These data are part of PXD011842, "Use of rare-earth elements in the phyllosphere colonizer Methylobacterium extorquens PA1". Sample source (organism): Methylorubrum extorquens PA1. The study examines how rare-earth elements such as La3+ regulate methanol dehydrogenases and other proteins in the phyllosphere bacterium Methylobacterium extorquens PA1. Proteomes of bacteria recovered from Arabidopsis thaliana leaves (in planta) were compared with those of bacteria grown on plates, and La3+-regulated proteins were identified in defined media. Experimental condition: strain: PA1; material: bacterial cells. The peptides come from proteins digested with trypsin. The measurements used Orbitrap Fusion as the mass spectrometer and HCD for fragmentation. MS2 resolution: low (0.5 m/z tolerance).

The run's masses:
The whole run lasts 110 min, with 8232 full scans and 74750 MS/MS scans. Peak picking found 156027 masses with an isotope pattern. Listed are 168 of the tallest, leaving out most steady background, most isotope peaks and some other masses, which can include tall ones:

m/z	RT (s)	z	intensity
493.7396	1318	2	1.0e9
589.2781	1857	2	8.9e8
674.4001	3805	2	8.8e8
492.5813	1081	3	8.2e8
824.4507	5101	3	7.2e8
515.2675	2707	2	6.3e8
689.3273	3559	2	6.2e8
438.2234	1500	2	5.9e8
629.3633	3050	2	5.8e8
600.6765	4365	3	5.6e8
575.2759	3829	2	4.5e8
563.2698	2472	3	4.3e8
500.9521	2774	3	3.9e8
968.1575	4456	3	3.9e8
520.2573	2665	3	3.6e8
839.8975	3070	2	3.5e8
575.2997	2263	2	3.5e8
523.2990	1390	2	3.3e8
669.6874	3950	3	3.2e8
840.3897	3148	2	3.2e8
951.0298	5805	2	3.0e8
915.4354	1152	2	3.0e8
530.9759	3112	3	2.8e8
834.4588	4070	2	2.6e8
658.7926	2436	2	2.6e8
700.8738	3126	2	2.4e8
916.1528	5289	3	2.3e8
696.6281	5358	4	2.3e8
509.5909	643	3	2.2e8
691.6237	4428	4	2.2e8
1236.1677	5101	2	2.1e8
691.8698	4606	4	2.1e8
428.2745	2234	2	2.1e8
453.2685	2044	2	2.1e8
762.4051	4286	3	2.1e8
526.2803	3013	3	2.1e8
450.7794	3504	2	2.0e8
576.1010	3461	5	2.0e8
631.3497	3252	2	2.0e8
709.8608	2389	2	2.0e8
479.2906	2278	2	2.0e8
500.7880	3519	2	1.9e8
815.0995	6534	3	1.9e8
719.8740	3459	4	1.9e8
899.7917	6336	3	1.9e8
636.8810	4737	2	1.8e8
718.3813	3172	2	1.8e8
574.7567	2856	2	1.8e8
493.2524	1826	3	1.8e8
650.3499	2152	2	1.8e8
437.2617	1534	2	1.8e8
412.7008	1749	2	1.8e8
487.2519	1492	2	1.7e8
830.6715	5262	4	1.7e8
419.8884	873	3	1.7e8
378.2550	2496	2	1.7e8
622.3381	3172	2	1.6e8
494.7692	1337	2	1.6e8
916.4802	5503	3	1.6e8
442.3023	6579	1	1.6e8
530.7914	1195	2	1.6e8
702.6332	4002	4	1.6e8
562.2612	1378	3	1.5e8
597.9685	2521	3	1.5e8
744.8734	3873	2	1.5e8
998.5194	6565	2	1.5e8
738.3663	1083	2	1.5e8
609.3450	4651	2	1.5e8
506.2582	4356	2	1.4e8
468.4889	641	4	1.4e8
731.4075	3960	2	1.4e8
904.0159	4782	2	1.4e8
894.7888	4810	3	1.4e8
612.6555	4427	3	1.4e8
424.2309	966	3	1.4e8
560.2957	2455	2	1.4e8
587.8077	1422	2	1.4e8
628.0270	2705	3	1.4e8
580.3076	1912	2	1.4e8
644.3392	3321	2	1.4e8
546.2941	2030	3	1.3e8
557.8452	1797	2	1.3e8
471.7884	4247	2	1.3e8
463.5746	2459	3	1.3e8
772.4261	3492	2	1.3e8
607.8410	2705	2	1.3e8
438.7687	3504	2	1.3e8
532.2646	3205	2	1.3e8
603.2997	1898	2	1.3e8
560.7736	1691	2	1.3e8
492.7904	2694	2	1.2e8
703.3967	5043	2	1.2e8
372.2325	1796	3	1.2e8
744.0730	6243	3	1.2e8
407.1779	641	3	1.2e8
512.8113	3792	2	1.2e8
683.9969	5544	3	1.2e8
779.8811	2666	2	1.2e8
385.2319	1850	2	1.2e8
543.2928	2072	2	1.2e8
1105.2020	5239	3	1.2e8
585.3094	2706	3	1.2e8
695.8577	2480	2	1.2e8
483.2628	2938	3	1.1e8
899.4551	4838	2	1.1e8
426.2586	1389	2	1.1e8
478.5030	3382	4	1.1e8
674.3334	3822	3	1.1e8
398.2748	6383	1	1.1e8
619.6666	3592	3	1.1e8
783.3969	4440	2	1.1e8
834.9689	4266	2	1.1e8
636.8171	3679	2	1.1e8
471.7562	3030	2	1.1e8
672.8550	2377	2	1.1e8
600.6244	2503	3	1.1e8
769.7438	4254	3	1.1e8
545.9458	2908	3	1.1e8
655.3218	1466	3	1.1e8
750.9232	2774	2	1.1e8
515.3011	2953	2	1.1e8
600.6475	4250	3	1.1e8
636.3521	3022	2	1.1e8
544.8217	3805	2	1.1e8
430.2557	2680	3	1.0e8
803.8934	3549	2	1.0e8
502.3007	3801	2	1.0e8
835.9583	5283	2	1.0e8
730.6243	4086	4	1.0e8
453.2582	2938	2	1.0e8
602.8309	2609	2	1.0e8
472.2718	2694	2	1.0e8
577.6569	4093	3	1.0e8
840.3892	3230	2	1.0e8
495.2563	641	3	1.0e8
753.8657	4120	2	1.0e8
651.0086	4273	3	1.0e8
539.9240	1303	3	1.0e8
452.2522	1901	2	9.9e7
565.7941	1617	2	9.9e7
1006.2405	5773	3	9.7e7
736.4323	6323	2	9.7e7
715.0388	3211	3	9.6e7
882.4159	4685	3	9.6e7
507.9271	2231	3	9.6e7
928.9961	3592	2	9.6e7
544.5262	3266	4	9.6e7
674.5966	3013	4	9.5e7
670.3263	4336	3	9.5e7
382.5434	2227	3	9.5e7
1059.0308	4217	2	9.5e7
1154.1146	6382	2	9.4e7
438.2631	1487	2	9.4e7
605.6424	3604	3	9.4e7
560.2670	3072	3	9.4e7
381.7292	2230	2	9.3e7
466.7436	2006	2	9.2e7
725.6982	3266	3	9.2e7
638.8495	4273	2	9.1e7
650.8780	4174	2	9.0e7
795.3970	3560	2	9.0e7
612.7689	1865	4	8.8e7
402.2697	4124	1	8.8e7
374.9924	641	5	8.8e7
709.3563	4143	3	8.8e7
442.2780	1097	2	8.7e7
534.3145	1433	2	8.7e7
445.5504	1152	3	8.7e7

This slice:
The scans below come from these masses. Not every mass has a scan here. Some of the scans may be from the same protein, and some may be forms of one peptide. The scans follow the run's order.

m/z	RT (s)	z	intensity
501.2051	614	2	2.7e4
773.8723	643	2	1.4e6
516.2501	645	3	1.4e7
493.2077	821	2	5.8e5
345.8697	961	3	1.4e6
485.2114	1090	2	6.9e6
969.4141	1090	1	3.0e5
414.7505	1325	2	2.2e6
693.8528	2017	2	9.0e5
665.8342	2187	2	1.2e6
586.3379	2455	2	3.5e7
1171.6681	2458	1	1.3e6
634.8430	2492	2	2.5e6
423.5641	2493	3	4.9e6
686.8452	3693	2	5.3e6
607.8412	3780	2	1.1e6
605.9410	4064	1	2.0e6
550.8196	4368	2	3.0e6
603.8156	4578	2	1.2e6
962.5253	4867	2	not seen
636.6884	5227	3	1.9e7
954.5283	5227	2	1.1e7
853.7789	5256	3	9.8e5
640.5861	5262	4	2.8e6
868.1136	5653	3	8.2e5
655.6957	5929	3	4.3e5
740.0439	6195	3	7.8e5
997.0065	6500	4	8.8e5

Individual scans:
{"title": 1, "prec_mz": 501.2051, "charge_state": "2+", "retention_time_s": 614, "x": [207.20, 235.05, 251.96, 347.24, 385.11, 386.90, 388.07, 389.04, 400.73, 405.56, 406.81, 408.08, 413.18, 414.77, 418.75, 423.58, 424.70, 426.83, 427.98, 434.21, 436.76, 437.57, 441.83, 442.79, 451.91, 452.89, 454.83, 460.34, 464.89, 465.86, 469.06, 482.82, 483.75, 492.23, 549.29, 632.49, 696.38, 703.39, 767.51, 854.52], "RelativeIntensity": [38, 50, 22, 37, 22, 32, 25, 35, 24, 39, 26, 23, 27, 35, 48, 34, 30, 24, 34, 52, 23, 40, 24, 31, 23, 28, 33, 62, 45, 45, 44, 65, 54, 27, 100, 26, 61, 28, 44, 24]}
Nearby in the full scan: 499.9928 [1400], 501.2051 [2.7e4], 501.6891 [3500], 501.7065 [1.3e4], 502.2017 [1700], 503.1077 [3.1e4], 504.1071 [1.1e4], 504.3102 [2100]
Explained peaks:
y(3)	347.24
y(4)	434.21
y(5)	549.29
y(6)	696.38
y(7)	767.51
y(8)	854.52
y(8)^2	427.98
b(2)	235.05
a(2)	207.20
prec-18^2	492.23
Candidate: M[Oxidation]SAM[Oxidation]DSATR, 99%
From: ATP synthase gamma chain (atpG, A9W2R2, Methylorubrum extorquens)

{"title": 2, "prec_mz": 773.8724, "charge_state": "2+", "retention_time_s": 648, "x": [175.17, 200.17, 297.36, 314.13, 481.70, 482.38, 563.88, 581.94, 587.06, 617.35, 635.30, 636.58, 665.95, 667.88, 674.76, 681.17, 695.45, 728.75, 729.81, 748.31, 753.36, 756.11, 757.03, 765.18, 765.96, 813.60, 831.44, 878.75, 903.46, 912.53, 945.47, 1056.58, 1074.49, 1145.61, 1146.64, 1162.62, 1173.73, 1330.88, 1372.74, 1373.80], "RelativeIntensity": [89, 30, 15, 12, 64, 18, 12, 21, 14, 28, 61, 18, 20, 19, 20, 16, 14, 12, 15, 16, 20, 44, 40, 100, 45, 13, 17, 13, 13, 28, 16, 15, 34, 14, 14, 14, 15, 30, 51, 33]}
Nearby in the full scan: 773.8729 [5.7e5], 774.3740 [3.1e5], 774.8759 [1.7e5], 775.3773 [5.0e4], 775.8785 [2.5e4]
Explained peaks:
y(1)	175.17
y(5)	635.30
y(8)^2	481.70
y(10)	1162.62
y(10)^2	581.94
y(12)^2	674.76
b(2)	200.17
b(3)	314.13
b(8)	756.11
b(9)	912.53
b(11)^2	587.06
b(13)	1372.74
y(7)-17	831.44
y(8)-17	945.47
y(10)-17	1145.61
b(3)-17	297.36
y(5)-18 or y(11)^2	617.35
prec-18^2	765.18
b(13) isotope	1373.80
Candidate: AQNAAENGRPYAER, 99%
From: ATP synthase gamma chain (atpG, A9W2R2, Methylorubrum extorquens)

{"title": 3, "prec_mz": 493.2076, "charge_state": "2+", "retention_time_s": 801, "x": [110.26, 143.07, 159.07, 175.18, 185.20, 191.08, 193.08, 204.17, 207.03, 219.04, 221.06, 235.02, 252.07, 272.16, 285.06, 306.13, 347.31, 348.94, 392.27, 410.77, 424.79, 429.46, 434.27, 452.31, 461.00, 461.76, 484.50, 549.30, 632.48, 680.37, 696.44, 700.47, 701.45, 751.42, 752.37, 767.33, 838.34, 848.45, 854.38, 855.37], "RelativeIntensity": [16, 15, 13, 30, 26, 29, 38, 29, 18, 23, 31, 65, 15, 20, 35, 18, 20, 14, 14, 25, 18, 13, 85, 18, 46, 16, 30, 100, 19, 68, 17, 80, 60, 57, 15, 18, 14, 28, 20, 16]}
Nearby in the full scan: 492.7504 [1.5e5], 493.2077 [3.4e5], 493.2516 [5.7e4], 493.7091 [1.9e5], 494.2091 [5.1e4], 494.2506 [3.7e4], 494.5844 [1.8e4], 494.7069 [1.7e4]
Against scan 1, the neutral mass is about 16.00 Da lighter. Recurring here: scan 1's b(2), y(3), y(4) and y(5). Shifted by that mass: scan 1's y(6) to 680.37, y(7) to 751.42, y(8) to 838.34.
Explained peaks:
y(1)	175.18
y(3)	347.31
y(4)	434.27
y(5)	549.30
y(6)	680.37
y(7)	751.42
y(8)	838.34
b(2)	235.02
b(3)	306.13
a(2)	207.03
prec-18^2	484.50
y(7) isotope	752.37
Candidate: M[Oxidation]SAMDSATR, 85% / MSAM[Oxidation]DSATR, 15%
The peaks do not settle the modification site.
From: ATP synthase gamma chain (atpG, A9W2R2, Methylorubrum extorquens)

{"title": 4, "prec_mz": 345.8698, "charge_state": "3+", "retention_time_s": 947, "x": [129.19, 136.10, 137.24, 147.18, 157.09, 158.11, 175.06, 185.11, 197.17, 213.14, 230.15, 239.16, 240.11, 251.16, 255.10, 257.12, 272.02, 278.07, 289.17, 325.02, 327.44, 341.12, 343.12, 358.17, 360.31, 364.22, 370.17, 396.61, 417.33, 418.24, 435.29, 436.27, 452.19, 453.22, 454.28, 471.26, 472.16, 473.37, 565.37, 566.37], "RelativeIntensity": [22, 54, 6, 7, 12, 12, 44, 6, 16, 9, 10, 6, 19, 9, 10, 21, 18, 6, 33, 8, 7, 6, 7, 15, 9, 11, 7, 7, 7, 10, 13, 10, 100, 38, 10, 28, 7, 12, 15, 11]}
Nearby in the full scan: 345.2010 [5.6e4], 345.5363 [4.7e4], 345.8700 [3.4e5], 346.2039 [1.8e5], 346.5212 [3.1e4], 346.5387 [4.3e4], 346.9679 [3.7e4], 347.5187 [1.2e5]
Explained peaks:
y(1)	175.06
y(2)	289.17
y(3)	452.19
y(4)	565.37
b(2)	257.12
b(2)^2	129.19
b(3)	358.17
b(4)	471.26
y(1)-18	157.09
b(2)-18	239.16
b(2)-17	240.11
b(3)-17	341.12
imm Y	136.10
y(3) isotope	453.22
b(4) isotope	472.16
Candidate: KQTLIYNR, 99%
From: ATP synthase gamma chain (atpG, A9W2R2, Methylorubrum extorquens)

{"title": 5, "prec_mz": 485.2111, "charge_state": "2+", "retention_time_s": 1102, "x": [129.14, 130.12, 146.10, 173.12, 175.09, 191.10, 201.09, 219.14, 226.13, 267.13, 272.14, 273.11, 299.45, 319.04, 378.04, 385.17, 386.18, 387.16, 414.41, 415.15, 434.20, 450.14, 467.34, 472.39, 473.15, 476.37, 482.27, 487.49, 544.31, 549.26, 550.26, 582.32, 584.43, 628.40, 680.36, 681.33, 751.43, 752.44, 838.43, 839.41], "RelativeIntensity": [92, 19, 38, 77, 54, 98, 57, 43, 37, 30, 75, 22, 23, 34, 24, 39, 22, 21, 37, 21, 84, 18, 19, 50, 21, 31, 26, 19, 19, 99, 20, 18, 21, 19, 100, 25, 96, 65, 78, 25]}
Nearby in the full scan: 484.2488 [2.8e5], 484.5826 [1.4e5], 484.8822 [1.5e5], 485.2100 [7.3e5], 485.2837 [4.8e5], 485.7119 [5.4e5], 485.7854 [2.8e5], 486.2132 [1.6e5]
Relative to scan 3, this peptide measures about 15.99 Da lighter. The peaks in common include that scan's y(1), y(4), y(5), y(6), y(7) and y(8). Shifted by that mass: scan 3's b(2) to 219.14.
Explained peaks:
y(1)	175.09
y(4)	434.20
y(5)	549.26
y(6)	680.36
y(7)	751.43
y(8)	838.43
b(2)	219.14
b(2)-18	201.09
b(3)-18	272.14
a(2)	191.10
prec-18^2	476.37
y(5) isotope	550.26
y(6) isotope	681.33
y(8) isotope	839.41
Candidate: MSAMDSATR, 99%
From: ATP synthase gamma chain (atpG, A9W2R2, Methylorubrum extorquens)

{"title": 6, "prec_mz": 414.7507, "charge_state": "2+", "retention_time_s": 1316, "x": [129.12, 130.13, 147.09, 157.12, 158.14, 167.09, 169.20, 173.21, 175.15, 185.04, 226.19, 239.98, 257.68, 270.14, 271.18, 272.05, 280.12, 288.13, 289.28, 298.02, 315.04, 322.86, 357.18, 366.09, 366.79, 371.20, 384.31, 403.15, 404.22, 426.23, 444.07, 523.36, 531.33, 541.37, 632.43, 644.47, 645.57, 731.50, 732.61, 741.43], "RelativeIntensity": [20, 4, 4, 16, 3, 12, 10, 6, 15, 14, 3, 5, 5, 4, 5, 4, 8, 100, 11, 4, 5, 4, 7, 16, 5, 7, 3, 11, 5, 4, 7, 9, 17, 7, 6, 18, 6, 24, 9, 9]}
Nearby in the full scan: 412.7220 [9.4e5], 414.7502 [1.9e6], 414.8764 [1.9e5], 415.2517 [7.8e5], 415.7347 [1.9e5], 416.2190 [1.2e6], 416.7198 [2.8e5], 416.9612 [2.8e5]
Explained peaks:
y(1)	175.15
y(2)	288.13
y(3)	403.15
y(4)	531.33
y(5)	644.47
y(5)^2	322.86
y(6)	731.50
y(6)^2	366.09
b(2)	185.04
b(4)	426.23
b(5)	541.37
b(2)-18	167.09
b(3)-18	280.12
b(5)-18	523.36
a(2) or y(1)-18	157.12
y(5) isotope	645.57
y(6) isotope	732.61
Candidate: PSLKDLR, 99%
From: ATP synthase gamma chain (atpG, A9W2R2, Methylorubrum extorquens)

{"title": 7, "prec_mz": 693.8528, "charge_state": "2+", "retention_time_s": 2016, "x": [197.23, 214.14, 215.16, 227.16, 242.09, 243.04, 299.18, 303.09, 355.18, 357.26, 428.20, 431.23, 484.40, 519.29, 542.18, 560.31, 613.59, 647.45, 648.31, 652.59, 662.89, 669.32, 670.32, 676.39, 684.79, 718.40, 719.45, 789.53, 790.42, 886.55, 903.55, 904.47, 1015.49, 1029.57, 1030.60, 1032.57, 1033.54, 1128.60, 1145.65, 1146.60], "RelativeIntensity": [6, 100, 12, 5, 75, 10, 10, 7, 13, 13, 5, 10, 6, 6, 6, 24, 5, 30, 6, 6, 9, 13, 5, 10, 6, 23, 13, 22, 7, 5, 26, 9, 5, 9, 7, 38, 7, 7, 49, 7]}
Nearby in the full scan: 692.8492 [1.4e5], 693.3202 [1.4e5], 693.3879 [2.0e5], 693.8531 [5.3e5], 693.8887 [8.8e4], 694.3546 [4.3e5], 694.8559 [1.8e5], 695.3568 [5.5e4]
Explained peaks:
y(3)	303.09
y(4)	431.23
y(5)	560.31
y(6)	647.45
y(7)	718.40
y(8)	789.53
y(9)	903.55
y(10)	1032.57
y(11)	1145.65
b(2)	242.09
b(3)	355.18
b(4)	484.40
b(6)	669.32
y(5)-18	542.18
y(9)-17	886.55
y(10)-17	1015.49
y(11)-17	1128.60
a(2)	214.14
prec-18^2	684.79
y(6) isotope	648.31
b(6) isotope	670.32
y(7) isotope	719.45
y(8) isotope	790.42
y(9) isotope	904.47
y(10) isotope	1033.54
y(11) isotope	1146.60
Candidate: [Carbamidomethyl]-ALLENAASEQGAR, 65%
From: ATP synthase gamma chain (atpG, A9W2R2, Methylorubrum extorquens), if the peptide is right

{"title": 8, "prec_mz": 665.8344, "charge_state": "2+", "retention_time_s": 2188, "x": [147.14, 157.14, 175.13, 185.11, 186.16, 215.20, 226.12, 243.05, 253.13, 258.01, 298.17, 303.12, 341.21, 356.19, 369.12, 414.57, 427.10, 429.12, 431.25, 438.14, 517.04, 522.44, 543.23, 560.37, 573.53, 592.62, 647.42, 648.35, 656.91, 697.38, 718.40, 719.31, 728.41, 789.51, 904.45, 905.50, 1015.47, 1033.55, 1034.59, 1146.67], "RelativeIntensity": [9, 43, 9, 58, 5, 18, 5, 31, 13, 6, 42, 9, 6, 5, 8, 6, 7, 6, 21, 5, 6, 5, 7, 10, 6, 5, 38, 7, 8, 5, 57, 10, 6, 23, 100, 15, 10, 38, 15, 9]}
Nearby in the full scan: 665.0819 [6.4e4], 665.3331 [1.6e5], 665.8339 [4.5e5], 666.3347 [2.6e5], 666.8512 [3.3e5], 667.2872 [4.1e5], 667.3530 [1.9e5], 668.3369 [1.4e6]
Explained peaks:
y(1)	175.13
y(3)	303.12
y(4)	431.25
y(5)	560.37
y(6)	647.42
y(7)	718.40
y(8)	789.51
y(9)	904.45
y(10)	1033.55
y(11)	1146.67
b(2)	185.11
b(3)	298.17
b(4)	427.10
y(5)-17	543.23
y(10)-18	1015.47
a(2)	157.14
prec-18^2	656.91
y(6) isotope	648.35
y(7) isotope	719.31
y(9) isotope	905.50
y(10) isotope	1034.59
Candidate: ALLEN[Deamidated]AASEQGAR, 99%
From: ATP synthase gamma chain (atpG, A9W2R2, Methylorubrum extorquens)

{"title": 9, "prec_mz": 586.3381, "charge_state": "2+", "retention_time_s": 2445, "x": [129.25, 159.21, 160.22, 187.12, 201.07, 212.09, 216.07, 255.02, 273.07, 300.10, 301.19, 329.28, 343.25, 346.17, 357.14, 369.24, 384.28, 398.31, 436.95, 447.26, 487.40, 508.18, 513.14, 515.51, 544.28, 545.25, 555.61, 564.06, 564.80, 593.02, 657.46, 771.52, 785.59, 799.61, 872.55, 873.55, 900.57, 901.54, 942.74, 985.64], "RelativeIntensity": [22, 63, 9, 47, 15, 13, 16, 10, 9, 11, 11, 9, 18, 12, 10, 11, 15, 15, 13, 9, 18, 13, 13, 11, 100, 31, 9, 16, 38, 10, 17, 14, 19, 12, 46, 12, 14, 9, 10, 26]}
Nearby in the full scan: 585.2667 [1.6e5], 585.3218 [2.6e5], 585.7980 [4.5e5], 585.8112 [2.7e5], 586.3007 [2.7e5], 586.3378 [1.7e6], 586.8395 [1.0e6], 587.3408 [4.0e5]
Explained peaks:
y(3)	346.17
y(4)	447.26
y(5)	544.28
y(6)	657.46
y(7)	785.59
y(8)	872.55
y(8)^2	436.95
y(9)	985.64
b(2)	187.12
b(4)-18	369.24
a(2)	159.21
y(3)-17 or y(6)^2	329.28
y(5) isotope	545.25
y(8) isotope	873.55
Candidate: SVISQIPTAQK, 99%
From: ATP synthase gamma chain (atpG, A9W2R2, Methylorubrum extorquens)

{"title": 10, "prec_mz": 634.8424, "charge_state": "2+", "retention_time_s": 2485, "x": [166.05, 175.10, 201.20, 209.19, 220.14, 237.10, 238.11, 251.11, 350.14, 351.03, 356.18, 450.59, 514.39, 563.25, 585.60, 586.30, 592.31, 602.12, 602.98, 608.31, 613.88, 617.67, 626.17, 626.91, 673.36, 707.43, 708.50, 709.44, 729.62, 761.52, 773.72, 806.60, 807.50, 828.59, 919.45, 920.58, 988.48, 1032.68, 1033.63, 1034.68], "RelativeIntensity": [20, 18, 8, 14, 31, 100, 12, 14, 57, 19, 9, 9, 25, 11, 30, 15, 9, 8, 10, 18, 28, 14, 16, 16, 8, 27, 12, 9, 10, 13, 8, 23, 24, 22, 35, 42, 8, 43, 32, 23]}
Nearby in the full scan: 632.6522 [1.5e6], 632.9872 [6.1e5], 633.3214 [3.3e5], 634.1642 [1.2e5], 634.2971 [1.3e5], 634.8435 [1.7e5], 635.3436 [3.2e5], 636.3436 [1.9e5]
Explained peaks:
y(1)	175.10
y(5)	608.31
y(6)	707.43
y(7)	806.60
y(8)	919.45
y(9)	1032.68
y(10)^2	585.60
b(2)	237.10
b(3)	350.14
a(2)	209.19
prec-18^2	626.17
b(3) isotope	351.03
y(6) isotope	708.50
y(9) isotope	1033.63
Candidate: VHLLVVC[Carbamidomethyl]TGDR, 99%
From: ATP synthase gamma chain (atpG, A9W2R2, Methylorubrum extorquens)

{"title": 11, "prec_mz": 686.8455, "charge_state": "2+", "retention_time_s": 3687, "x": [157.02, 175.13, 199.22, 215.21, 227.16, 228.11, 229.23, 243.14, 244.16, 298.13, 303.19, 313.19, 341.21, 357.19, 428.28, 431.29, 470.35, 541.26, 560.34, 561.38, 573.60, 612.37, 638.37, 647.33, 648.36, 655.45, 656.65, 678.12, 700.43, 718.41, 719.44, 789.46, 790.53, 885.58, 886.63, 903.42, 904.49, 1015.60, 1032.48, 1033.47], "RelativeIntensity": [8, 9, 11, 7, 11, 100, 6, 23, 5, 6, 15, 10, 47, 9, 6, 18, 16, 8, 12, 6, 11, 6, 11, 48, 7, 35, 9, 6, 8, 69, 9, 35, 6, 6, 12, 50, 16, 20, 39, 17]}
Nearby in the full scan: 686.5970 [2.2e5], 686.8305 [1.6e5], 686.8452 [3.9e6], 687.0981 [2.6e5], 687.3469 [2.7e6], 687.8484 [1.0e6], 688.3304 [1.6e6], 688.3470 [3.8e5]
Against scan 8, this peptide measures about 42.02 Da heavier. Shared peaks include scan 8's y(1), y(3), y(4), y(5), y(6), y(7) and y(8).
Explained peaks:
y(1)	175.13
y(3)	303.19
y(4)	431.29
y(5)	560.34
y(6)	647.33
y(7)	718.41
y(8)	789.46
y(9)	903.42
y(10)	1032.48
y(11)^2	573.60
b(2)	228.11
b(3)	341.21
b(4)	470.35
b(6)	655.45
y(7)-18	700.43
y(9)-18	885.58
b(6)-17	638.37
a(3)	313.19
y(6) isotope	648.36
b(6) isotope	656.65
y(7) isotope	719.44
y(8) isotope	790.53
y(9) isotope	904.49
y(10) isotope	1033.47
Candidate: [Carbamyl]-ALLENAASEQGAR, 85%
From: ATP synthase gamma chain (atpG, A9W2R2, Methylorubrum extorquens)

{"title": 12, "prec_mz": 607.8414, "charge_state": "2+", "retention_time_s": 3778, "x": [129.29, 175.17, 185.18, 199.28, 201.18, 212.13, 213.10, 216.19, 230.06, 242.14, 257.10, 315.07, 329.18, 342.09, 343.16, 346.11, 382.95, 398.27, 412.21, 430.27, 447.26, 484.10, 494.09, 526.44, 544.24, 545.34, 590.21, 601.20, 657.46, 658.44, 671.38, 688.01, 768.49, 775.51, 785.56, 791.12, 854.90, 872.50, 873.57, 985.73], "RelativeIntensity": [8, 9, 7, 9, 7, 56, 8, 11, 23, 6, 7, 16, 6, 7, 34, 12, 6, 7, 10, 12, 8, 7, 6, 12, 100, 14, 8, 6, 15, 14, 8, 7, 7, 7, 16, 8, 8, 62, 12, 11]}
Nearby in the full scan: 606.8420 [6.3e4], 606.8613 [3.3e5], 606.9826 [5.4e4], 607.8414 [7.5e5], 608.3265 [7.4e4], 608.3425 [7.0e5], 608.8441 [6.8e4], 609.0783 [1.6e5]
Against scan 9, the neutral mass is about 43.01 Da heavier. Recurring here: scan 9's y(3), y(4), y(5), y(6), y(7), y(8) and y(9). Moved by the same mass: that scan's b(2) to 230.06.
Explained peaks:
y(3)	346.11
y(4)	447.26
y(5)	544.24
y(6)	657.46
y(7)	785.56
y(8)	872.50
y(9)	985.73
b(2)	230.06
b(3)	343.16
b(4)	430.27
b(6)	671.38
y(2)-18	257.10
y(5)-18	526.44
b(2)-18	212.13
b(4)-18	412.21
a(3)	315.07
y(5) isotope	545.34
y(8) isotope	873.57
Candidate: [Carbamyl]-SVISQIPTAQK, 90%
From: ATP synthase gamma chain (atpG, A9W2R2, Methylorubrum extorquens)

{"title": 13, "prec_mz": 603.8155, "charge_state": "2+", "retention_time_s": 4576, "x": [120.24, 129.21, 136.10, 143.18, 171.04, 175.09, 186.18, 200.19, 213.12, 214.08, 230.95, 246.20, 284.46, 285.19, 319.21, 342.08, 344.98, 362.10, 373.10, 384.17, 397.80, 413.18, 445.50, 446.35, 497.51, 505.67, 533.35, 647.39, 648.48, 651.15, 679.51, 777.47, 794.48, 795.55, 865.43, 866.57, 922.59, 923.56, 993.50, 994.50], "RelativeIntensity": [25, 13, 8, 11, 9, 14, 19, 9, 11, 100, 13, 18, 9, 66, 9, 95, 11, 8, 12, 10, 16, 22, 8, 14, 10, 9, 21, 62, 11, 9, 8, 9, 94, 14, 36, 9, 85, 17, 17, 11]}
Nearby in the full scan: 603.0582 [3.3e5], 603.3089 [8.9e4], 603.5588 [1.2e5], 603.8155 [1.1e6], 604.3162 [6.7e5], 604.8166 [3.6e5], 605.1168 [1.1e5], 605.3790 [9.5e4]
Explained peaks:
y(1)	175.09
y(2)	246.20
y(4)	446.35
y(5)	533.35
y(6)	647.39
y(7)	794.48
y(7)^2	397.80
y(8)	865.43
y(9)	922.59
y(10)	993.50
y(10)^2	497.51
b(2)	214.08
b(3)	285.19
b(4)	342.08
b(5)	413.18
y(7)-17	777.47
a(2)	186.18
imm F	120.24
y(6) isotope	648.48
y(7) isotope	795.55
y(8) isotope	866.57
y(9) isotope	923.56
y(10) isotope	994.50
Candidate: [Carbamyl]-GLAGAFNSSIAR, 90%
From: ATP synthase gamma chain (atpG, A9W2R2, Methylorubrum extorquens)

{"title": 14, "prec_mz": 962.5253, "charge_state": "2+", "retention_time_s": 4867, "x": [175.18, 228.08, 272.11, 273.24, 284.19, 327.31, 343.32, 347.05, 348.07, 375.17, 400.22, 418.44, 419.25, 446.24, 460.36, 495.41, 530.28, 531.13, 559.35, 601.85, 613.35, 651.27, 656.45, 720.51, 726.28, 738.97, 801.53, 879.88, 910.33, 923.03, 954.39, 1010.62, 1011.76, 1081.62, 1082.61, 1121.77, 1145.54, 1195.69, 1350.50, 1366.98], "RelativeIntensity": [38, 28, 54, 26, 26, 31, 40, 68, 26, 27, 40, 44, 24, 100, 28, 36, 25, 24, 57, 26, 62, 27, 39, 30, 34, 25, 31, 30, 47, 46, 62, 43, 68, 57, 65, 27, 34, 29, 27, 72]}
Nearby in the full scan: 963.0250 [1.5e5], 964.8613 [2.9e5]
Explained peaks:
y(1)	175.18
y(2)	272.11
y(3)	343.32
y(4)	400.22
y(7)	613.35
y(8)	726.28
y(11)	1010.62
y(12)	1081.62
b(3)	347.05
b(4)	446.24
b(5)	559.35
Candidate: M[Oxidation]AQVLGNLAGNLIGGVGAPR, 99%
From: ATP synthase gamma chain (atpG, A9W2R2, Methylorubrum extorquens)

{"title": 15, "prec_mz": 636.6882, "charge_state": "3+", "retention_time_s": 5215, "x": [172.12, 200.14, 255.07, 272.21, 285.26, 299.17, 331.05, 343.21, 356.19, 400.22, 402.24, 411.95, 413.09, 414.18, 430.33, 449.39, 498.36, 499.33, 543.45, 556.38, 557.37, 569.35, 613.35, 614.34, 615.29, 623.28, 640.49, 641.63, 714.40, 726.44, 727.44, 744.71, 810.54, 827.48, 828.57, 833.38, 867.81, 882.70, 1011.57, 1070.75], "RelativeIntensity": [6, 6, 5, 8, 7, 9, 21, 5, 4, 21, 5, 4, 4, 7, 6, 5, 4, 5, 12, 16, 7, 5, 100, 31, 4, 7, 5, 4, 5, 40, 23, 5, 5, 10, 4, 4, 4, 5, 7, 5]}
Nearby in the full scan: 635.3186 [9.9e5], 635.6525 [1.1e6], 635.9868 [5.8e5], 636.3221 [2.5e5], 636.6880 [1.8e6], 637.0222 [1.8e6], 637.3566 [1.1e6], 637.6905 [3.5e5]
Relative to scan 14, the neutral mass is about 15.99 Da lighter. Shared peaks include scan 14's y(2), y(3), y(4), y(7) and y(8). Moved by the same mass: that scan's b(3) to 331.05, b(4) to 430.33, b(5) to 543.45.
Explained peaks:
y(2)	272.21
y(3)	343.21
y(3)^2	172.12
y(4)	400.22
y(5)	499.33
y(6)	556.38
y(7)	613.35
y(8)	726.44
b(3)	331.05
b(4)	430.33
b(5)	543.45
b(7)	714.40
b(8)	827.48
a(4)	402.24
y(6) isotope	557.37
y(7) isotope	614.34
y(8) isotope	727.44
b(8) isotope	828.57
Candidate: MAQVLGNLAGNLIGGVGAPR, 99%
From: ATP synthase gamma chain (atpG, A9W2R2, Methylorubrum extorquens)

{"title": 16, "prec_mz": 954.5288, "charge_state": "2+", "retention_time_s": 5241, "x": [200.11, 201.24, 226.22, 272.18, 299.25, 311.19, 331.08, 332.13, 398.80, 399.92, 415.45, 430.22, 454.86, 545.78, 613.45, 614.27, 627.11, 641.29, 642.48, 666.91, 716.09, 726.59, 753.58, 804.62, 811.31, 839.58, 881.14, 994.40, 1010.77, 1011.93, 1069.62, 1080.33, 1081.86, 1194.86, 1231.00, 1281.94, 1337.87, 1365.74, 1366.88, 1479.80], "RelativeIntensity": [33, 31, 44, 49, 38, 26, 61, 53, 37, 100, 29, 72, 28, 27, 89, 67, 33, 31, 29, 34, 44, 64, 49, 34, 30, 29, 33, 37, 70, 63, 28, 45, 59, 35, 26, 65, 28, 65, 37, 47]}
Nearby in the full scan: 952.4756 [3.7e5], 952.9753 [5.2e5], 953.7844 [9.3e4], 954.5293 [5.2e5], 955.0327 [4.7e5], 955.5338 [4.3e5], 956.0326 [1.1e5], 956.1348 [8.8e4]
Same neutral mass as scan 15, at another charge and at about the same time. Shared peaks include scan 15's b(3), b(4), y(2), y(7) and y(8).
Explained peaks:
y(2)	272.18
y(7)	613.45
y(8)	726.59
y(9)	839.58
y(11)	1010.77
y(12)	1081.86
y(13)	1194.86
y(15)	1365.74
b(3)	331.08
b(4)	430.22
b(11)	1069.62
y(15) isotope	1366.88
Candidate: MAQVLGNLAGNLIGGVGAPR, 99%
From: ATP synthase gamma chain (atpG, A9W2R2, Methylorubrum extorquens)

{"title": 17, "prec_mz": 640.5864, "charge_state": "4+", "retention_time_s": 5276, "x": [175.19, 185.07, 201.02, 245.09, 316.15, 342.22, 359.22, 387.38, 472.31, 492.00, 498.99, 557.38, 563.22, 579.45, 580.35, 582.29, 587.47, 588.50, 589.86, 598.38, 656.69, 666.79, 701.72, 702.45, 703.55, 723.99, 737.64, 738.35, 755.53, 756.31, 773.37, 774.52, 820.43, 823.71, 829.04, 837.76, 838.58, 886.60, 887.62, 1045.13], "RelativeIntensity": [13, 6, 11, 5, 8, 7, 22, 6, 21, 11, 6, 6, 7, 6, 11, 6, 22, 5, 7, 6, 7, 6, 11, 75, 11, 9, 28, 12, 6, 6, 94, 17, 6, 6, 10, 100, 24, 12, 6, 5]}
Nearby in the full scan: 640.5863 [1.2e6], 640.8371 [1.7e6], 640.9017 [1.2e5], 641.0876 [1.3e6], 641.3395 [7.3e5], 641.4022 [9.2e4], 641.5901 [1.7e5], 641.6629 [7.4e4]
Explained peaks:
y(1)	175.19
y(3)	359.22
y(4)	472.31
y(5)	587.47
y(6)	702.45
y(7)	773.37
y(7)^2	387.38
y(8)	886.60
y(11)^2	579.45
b(13)^2	737.64
b(13)^3	492.00
b(15)^2	837.76
y(3)-17	342.22
y(7)-18	755.53
a(2)	201.02
y(13)^2 or b(12)^2	701.72
y(5) isotope	588.50
y(6) isotope	703.55
y(7) isotope	774.52
y(8) isotope	887.62
Candidate: DIRGNKPVDYPFAAEIADDILAR, 99%
From: ATP synthase gamma chain (atpG, A9W2R2, Methylorubrum extorquens)

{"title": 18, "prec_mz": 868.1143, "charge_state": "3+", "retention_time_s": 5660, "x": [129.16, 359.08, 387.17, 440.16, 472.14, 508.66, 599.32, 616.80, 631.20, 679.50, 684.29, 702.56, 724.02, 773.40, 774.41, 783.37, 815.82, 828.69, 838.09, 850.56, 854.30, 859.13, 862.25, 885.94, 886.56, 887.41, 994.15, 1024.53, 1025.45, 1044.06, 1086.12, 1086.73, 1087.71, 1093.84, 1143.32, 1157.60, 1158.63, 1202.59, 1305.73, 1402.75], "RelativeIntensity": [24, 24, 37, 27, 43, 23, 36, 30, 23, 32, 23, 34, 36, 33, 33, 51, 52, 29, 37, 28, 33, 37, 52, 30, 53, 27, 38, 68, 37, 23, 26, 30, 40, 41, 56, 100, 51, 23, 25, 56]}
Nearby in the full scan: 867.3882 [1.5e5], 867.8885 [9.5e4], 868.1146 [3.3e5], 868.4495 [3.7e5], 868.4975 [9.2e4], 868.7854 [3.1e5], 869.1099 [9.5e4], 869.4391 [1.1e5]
Explained peaks:
y(3)	359.08
y(4)	472.14
y(6)	702.56
y(7)	773.40
y(7)^2	387.17
y(8)	886.56
y(9)^2	508.66
y(10)	1086.73
y(11)	1157.60
y(14)^2	783.37
y(22)^3	815.82
b(5)	599.32
b(15)^2	859.13
y(6)-18	684.29
prec-18^3	862.25
y(8) isotope	887.41
y(11) isotope	1158.63
Candidate: [Carbamyl]-DIRGNKPVDYPFAAEIADDILAR, 25% / DIRGNK[Carbamyl]PVDYPFAAEIADDILAR, 10%
The peaks do not settle the modification site.
From: ATP synthase gamma chain (atpG, A9W2R2, Methylorubrum extorquens), if the peptide is right

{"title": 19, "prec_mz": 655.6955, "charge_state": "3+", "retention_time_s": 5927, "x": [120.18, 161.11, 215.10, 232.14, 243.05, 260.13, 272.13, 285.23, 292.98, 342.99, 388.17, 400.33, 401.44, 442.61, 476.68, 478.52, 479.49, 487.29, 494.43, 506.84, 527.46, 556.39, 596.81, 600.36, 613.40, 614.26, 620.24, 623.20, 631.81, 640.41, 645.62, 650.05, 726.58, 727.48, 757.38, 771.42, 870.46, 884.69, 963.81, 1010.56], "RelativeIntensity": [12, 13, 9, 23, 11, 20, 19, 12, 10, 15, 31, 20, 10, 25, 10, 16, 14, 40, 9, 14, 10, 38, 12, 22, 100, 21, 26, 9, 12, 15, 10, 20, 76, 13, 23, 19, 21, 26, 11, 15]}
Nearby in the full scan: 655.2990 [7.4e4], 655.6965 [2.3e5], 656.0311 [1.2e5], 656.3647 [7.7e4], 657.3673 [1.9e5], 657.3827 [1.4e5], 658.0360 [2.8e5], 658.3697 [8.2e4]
Against scan 16, the neutral mass is about 57.02 Da heavier. Recurring here: that scan's y(2), y(7), y(8) and y(11). Shifted by that mass: that scan's b(3) to 388.17, b(4) to 487.29.
Explained peaks:
y(2)	272.13
y(4)	400.33
y(6)	556.39
y(7)	613.40
y(8)	726.58
y(11)	1010.56
b(2)	260.13
b(3)	388.17
b(4)	487.29
b(5)	600.36
b(7)	771.42
b(10)^2	506.84
b(12)^2	620.24
b(6)-17	640.41
a(1)	161.11
a(2)	232.14
prec-18^3	650.05
y(7) isotope	614.26
y(8) isotope	727.48
Candidate: [Carbamidomethyl]-MAQVLGNLAGNLIGGVGAPR, 70%
From: ATP synthase gamma chain (atpG, A9W2R2, Methylorubrum extorquens), if the peptide is right

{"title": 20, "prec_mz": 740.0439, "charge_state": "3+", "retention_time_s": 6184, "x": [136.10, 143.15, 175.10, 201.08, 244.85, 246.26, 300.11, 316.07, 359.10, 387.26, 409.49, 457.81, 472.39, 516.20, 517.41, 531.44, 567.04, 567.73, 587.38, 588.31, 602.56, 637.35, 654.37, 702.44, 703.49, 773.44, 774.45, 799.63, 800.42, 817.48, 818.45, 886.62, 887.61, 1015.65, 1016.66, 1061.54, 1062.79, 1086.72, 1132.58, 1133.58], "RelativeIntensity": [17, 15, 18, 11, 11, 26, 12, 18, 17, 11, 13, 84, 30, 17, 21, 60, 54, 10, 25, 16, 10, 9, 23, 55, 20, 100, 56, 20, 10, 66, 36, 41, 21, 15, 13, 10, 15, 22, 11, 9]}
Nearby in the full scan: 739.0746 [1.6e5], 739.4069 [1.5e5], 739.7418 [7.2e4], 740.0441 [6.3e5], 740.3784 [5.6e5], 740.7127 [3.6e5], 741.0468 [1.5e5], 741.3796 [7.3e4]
Explained peaks: no ion series assigned
Candidate: no confident match

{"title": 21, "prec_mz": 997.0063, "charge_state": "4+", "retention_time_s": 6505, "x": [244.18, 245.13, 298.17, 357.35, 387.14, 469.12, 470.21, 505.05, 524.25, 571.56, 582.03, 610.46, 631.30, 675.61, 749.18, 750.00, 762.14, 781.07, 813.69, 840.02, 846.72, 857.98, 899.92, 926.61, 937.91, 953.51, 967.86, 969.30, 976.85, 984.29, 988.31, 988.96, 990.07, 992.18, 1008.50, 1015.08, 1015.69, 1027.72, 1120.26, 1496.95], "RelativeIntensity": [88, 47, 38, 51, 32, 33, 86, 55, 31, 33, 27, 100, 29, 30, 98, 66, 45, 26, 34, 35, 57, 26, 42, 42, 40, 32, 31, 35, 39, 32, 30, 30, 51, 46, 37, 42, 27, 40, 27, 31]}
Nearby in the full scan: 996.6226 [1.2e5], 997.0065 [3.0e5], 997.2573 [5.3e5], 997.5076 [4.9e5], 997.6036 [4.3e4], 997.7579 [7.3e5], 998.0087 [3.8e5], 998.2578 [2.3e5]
Explained peaks:
y(2)	244.18
y(3)	357.35
y(4)	470.21
y(5)	571.56
y(7)	813.69
y(8)	926.61
y(9)	1027.72
y(13)	1496.95
y(13)^2	749.18
b(5)	524.25
b(19)^2	840.02
Candidate: LIPAELPTAEGAAATGAGSDAAM[Oxidation]EFEPNEETILETLLPK picked at isotope +1, 35% / LIPAELPTAEGASATGAGSDAAMEFEPNEETILETLLPK picked at isotope +1, 25%
More than one sequence is compatible with the scan.
From: ATP synthase gamma chain (atpG, A9W2R2, Methylorubrum extorquens), if the peptide is right

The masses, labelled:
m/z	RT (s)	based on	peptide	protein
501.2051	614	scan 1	M[Oxidation]SAM[Oxidation]DSATR	atpG
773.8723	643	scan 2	AQNAAENGRPYAER	atpG
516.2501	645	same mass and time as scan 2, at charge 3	AQNAAENGRPYAER	atpG
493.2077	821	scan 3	M[Oxidation]SAMDSATR (site uncertain)	atpG
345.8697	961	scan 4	KQTLIYNR	atpG
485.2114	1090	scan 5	MSAMDSATR	atpG
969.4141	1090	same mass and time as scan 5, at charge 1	MSAMDSATR	atpG
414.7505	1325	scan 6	PSLKDLR	atpG
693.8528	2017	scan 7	[Carbamidomethyl]-ALLENAASEQGAR (uncertain)	atpG, if the peptide is right
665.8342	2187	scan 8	ALLEN[Deamidated]AASEQGAR	atpG
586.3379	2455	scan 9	SVISQIPTAQK	atpG
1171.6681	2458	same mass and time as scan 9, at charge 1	SVISQIPTAQK	atpG
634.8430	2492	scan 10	VHLLVVC[Carbamidomethyl]TGDR	atpG
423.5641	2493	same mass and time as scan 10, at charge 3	VHLLVVC[Carbamidomethyl]TGDR	atpG
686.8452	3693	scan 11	[Carbamyl]-ALLENAASEQGAR	atpG
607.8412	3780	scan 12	[Carbamyl]-SVISQIPTAQK	atpG
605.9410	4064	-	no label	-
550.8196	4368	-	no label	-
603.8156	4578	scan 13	[Carbamyl]-GLAGAFNSSIAR	atpG
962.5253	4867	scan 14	M[Oxidation]AQVLGNLAGNLIGGVGAPR	atpG
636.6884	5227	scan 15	MAQVLGNLAGNLIGGVGAPR	atpG
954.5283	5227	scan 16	MAQVLGNLAGNLIGGVGAPR	atpG
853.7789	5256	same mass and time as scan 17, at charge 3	DIRGNKPVDYPFAAEIADDILAR	atpG
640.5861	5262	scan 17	DIRGNKPVDYPFAAEIADDILAR	atpG
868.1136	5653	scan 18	[Carbamyl]-DIRGNKPVDYPFAAEIADDILAR (only a guess)	atpG, if the peptide is right
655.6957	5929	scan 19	[Carbamidomethyl]-MAQVLGNLAGNLIGGVGAPR (uncertain)	atpG, if the peptide is right
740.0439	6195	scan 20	no label	-
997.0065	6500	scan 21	LIPAELPTAEGAAATGAGSDAAM[Oxidation]EFEPNEETILETLLPK picked at isotope +1 (only a guess)	atpG, if the peptide is right

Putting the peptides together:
- Scans 1, 2, 3, 4, 5, 6, 8, 9, 10, 11, 12, 13, 14, 15, 16 and 17: 10 peptides of ATP synthase gamma chain (atpG, A9W2R2, Methylorubrum extorquens). These scans cover residues 2-8, 35-68, 78-100, 142-164, 182-192, 240-261 and 269-276 of its 296 residues. Scans 7, 18, 19 and 21 may belong here too.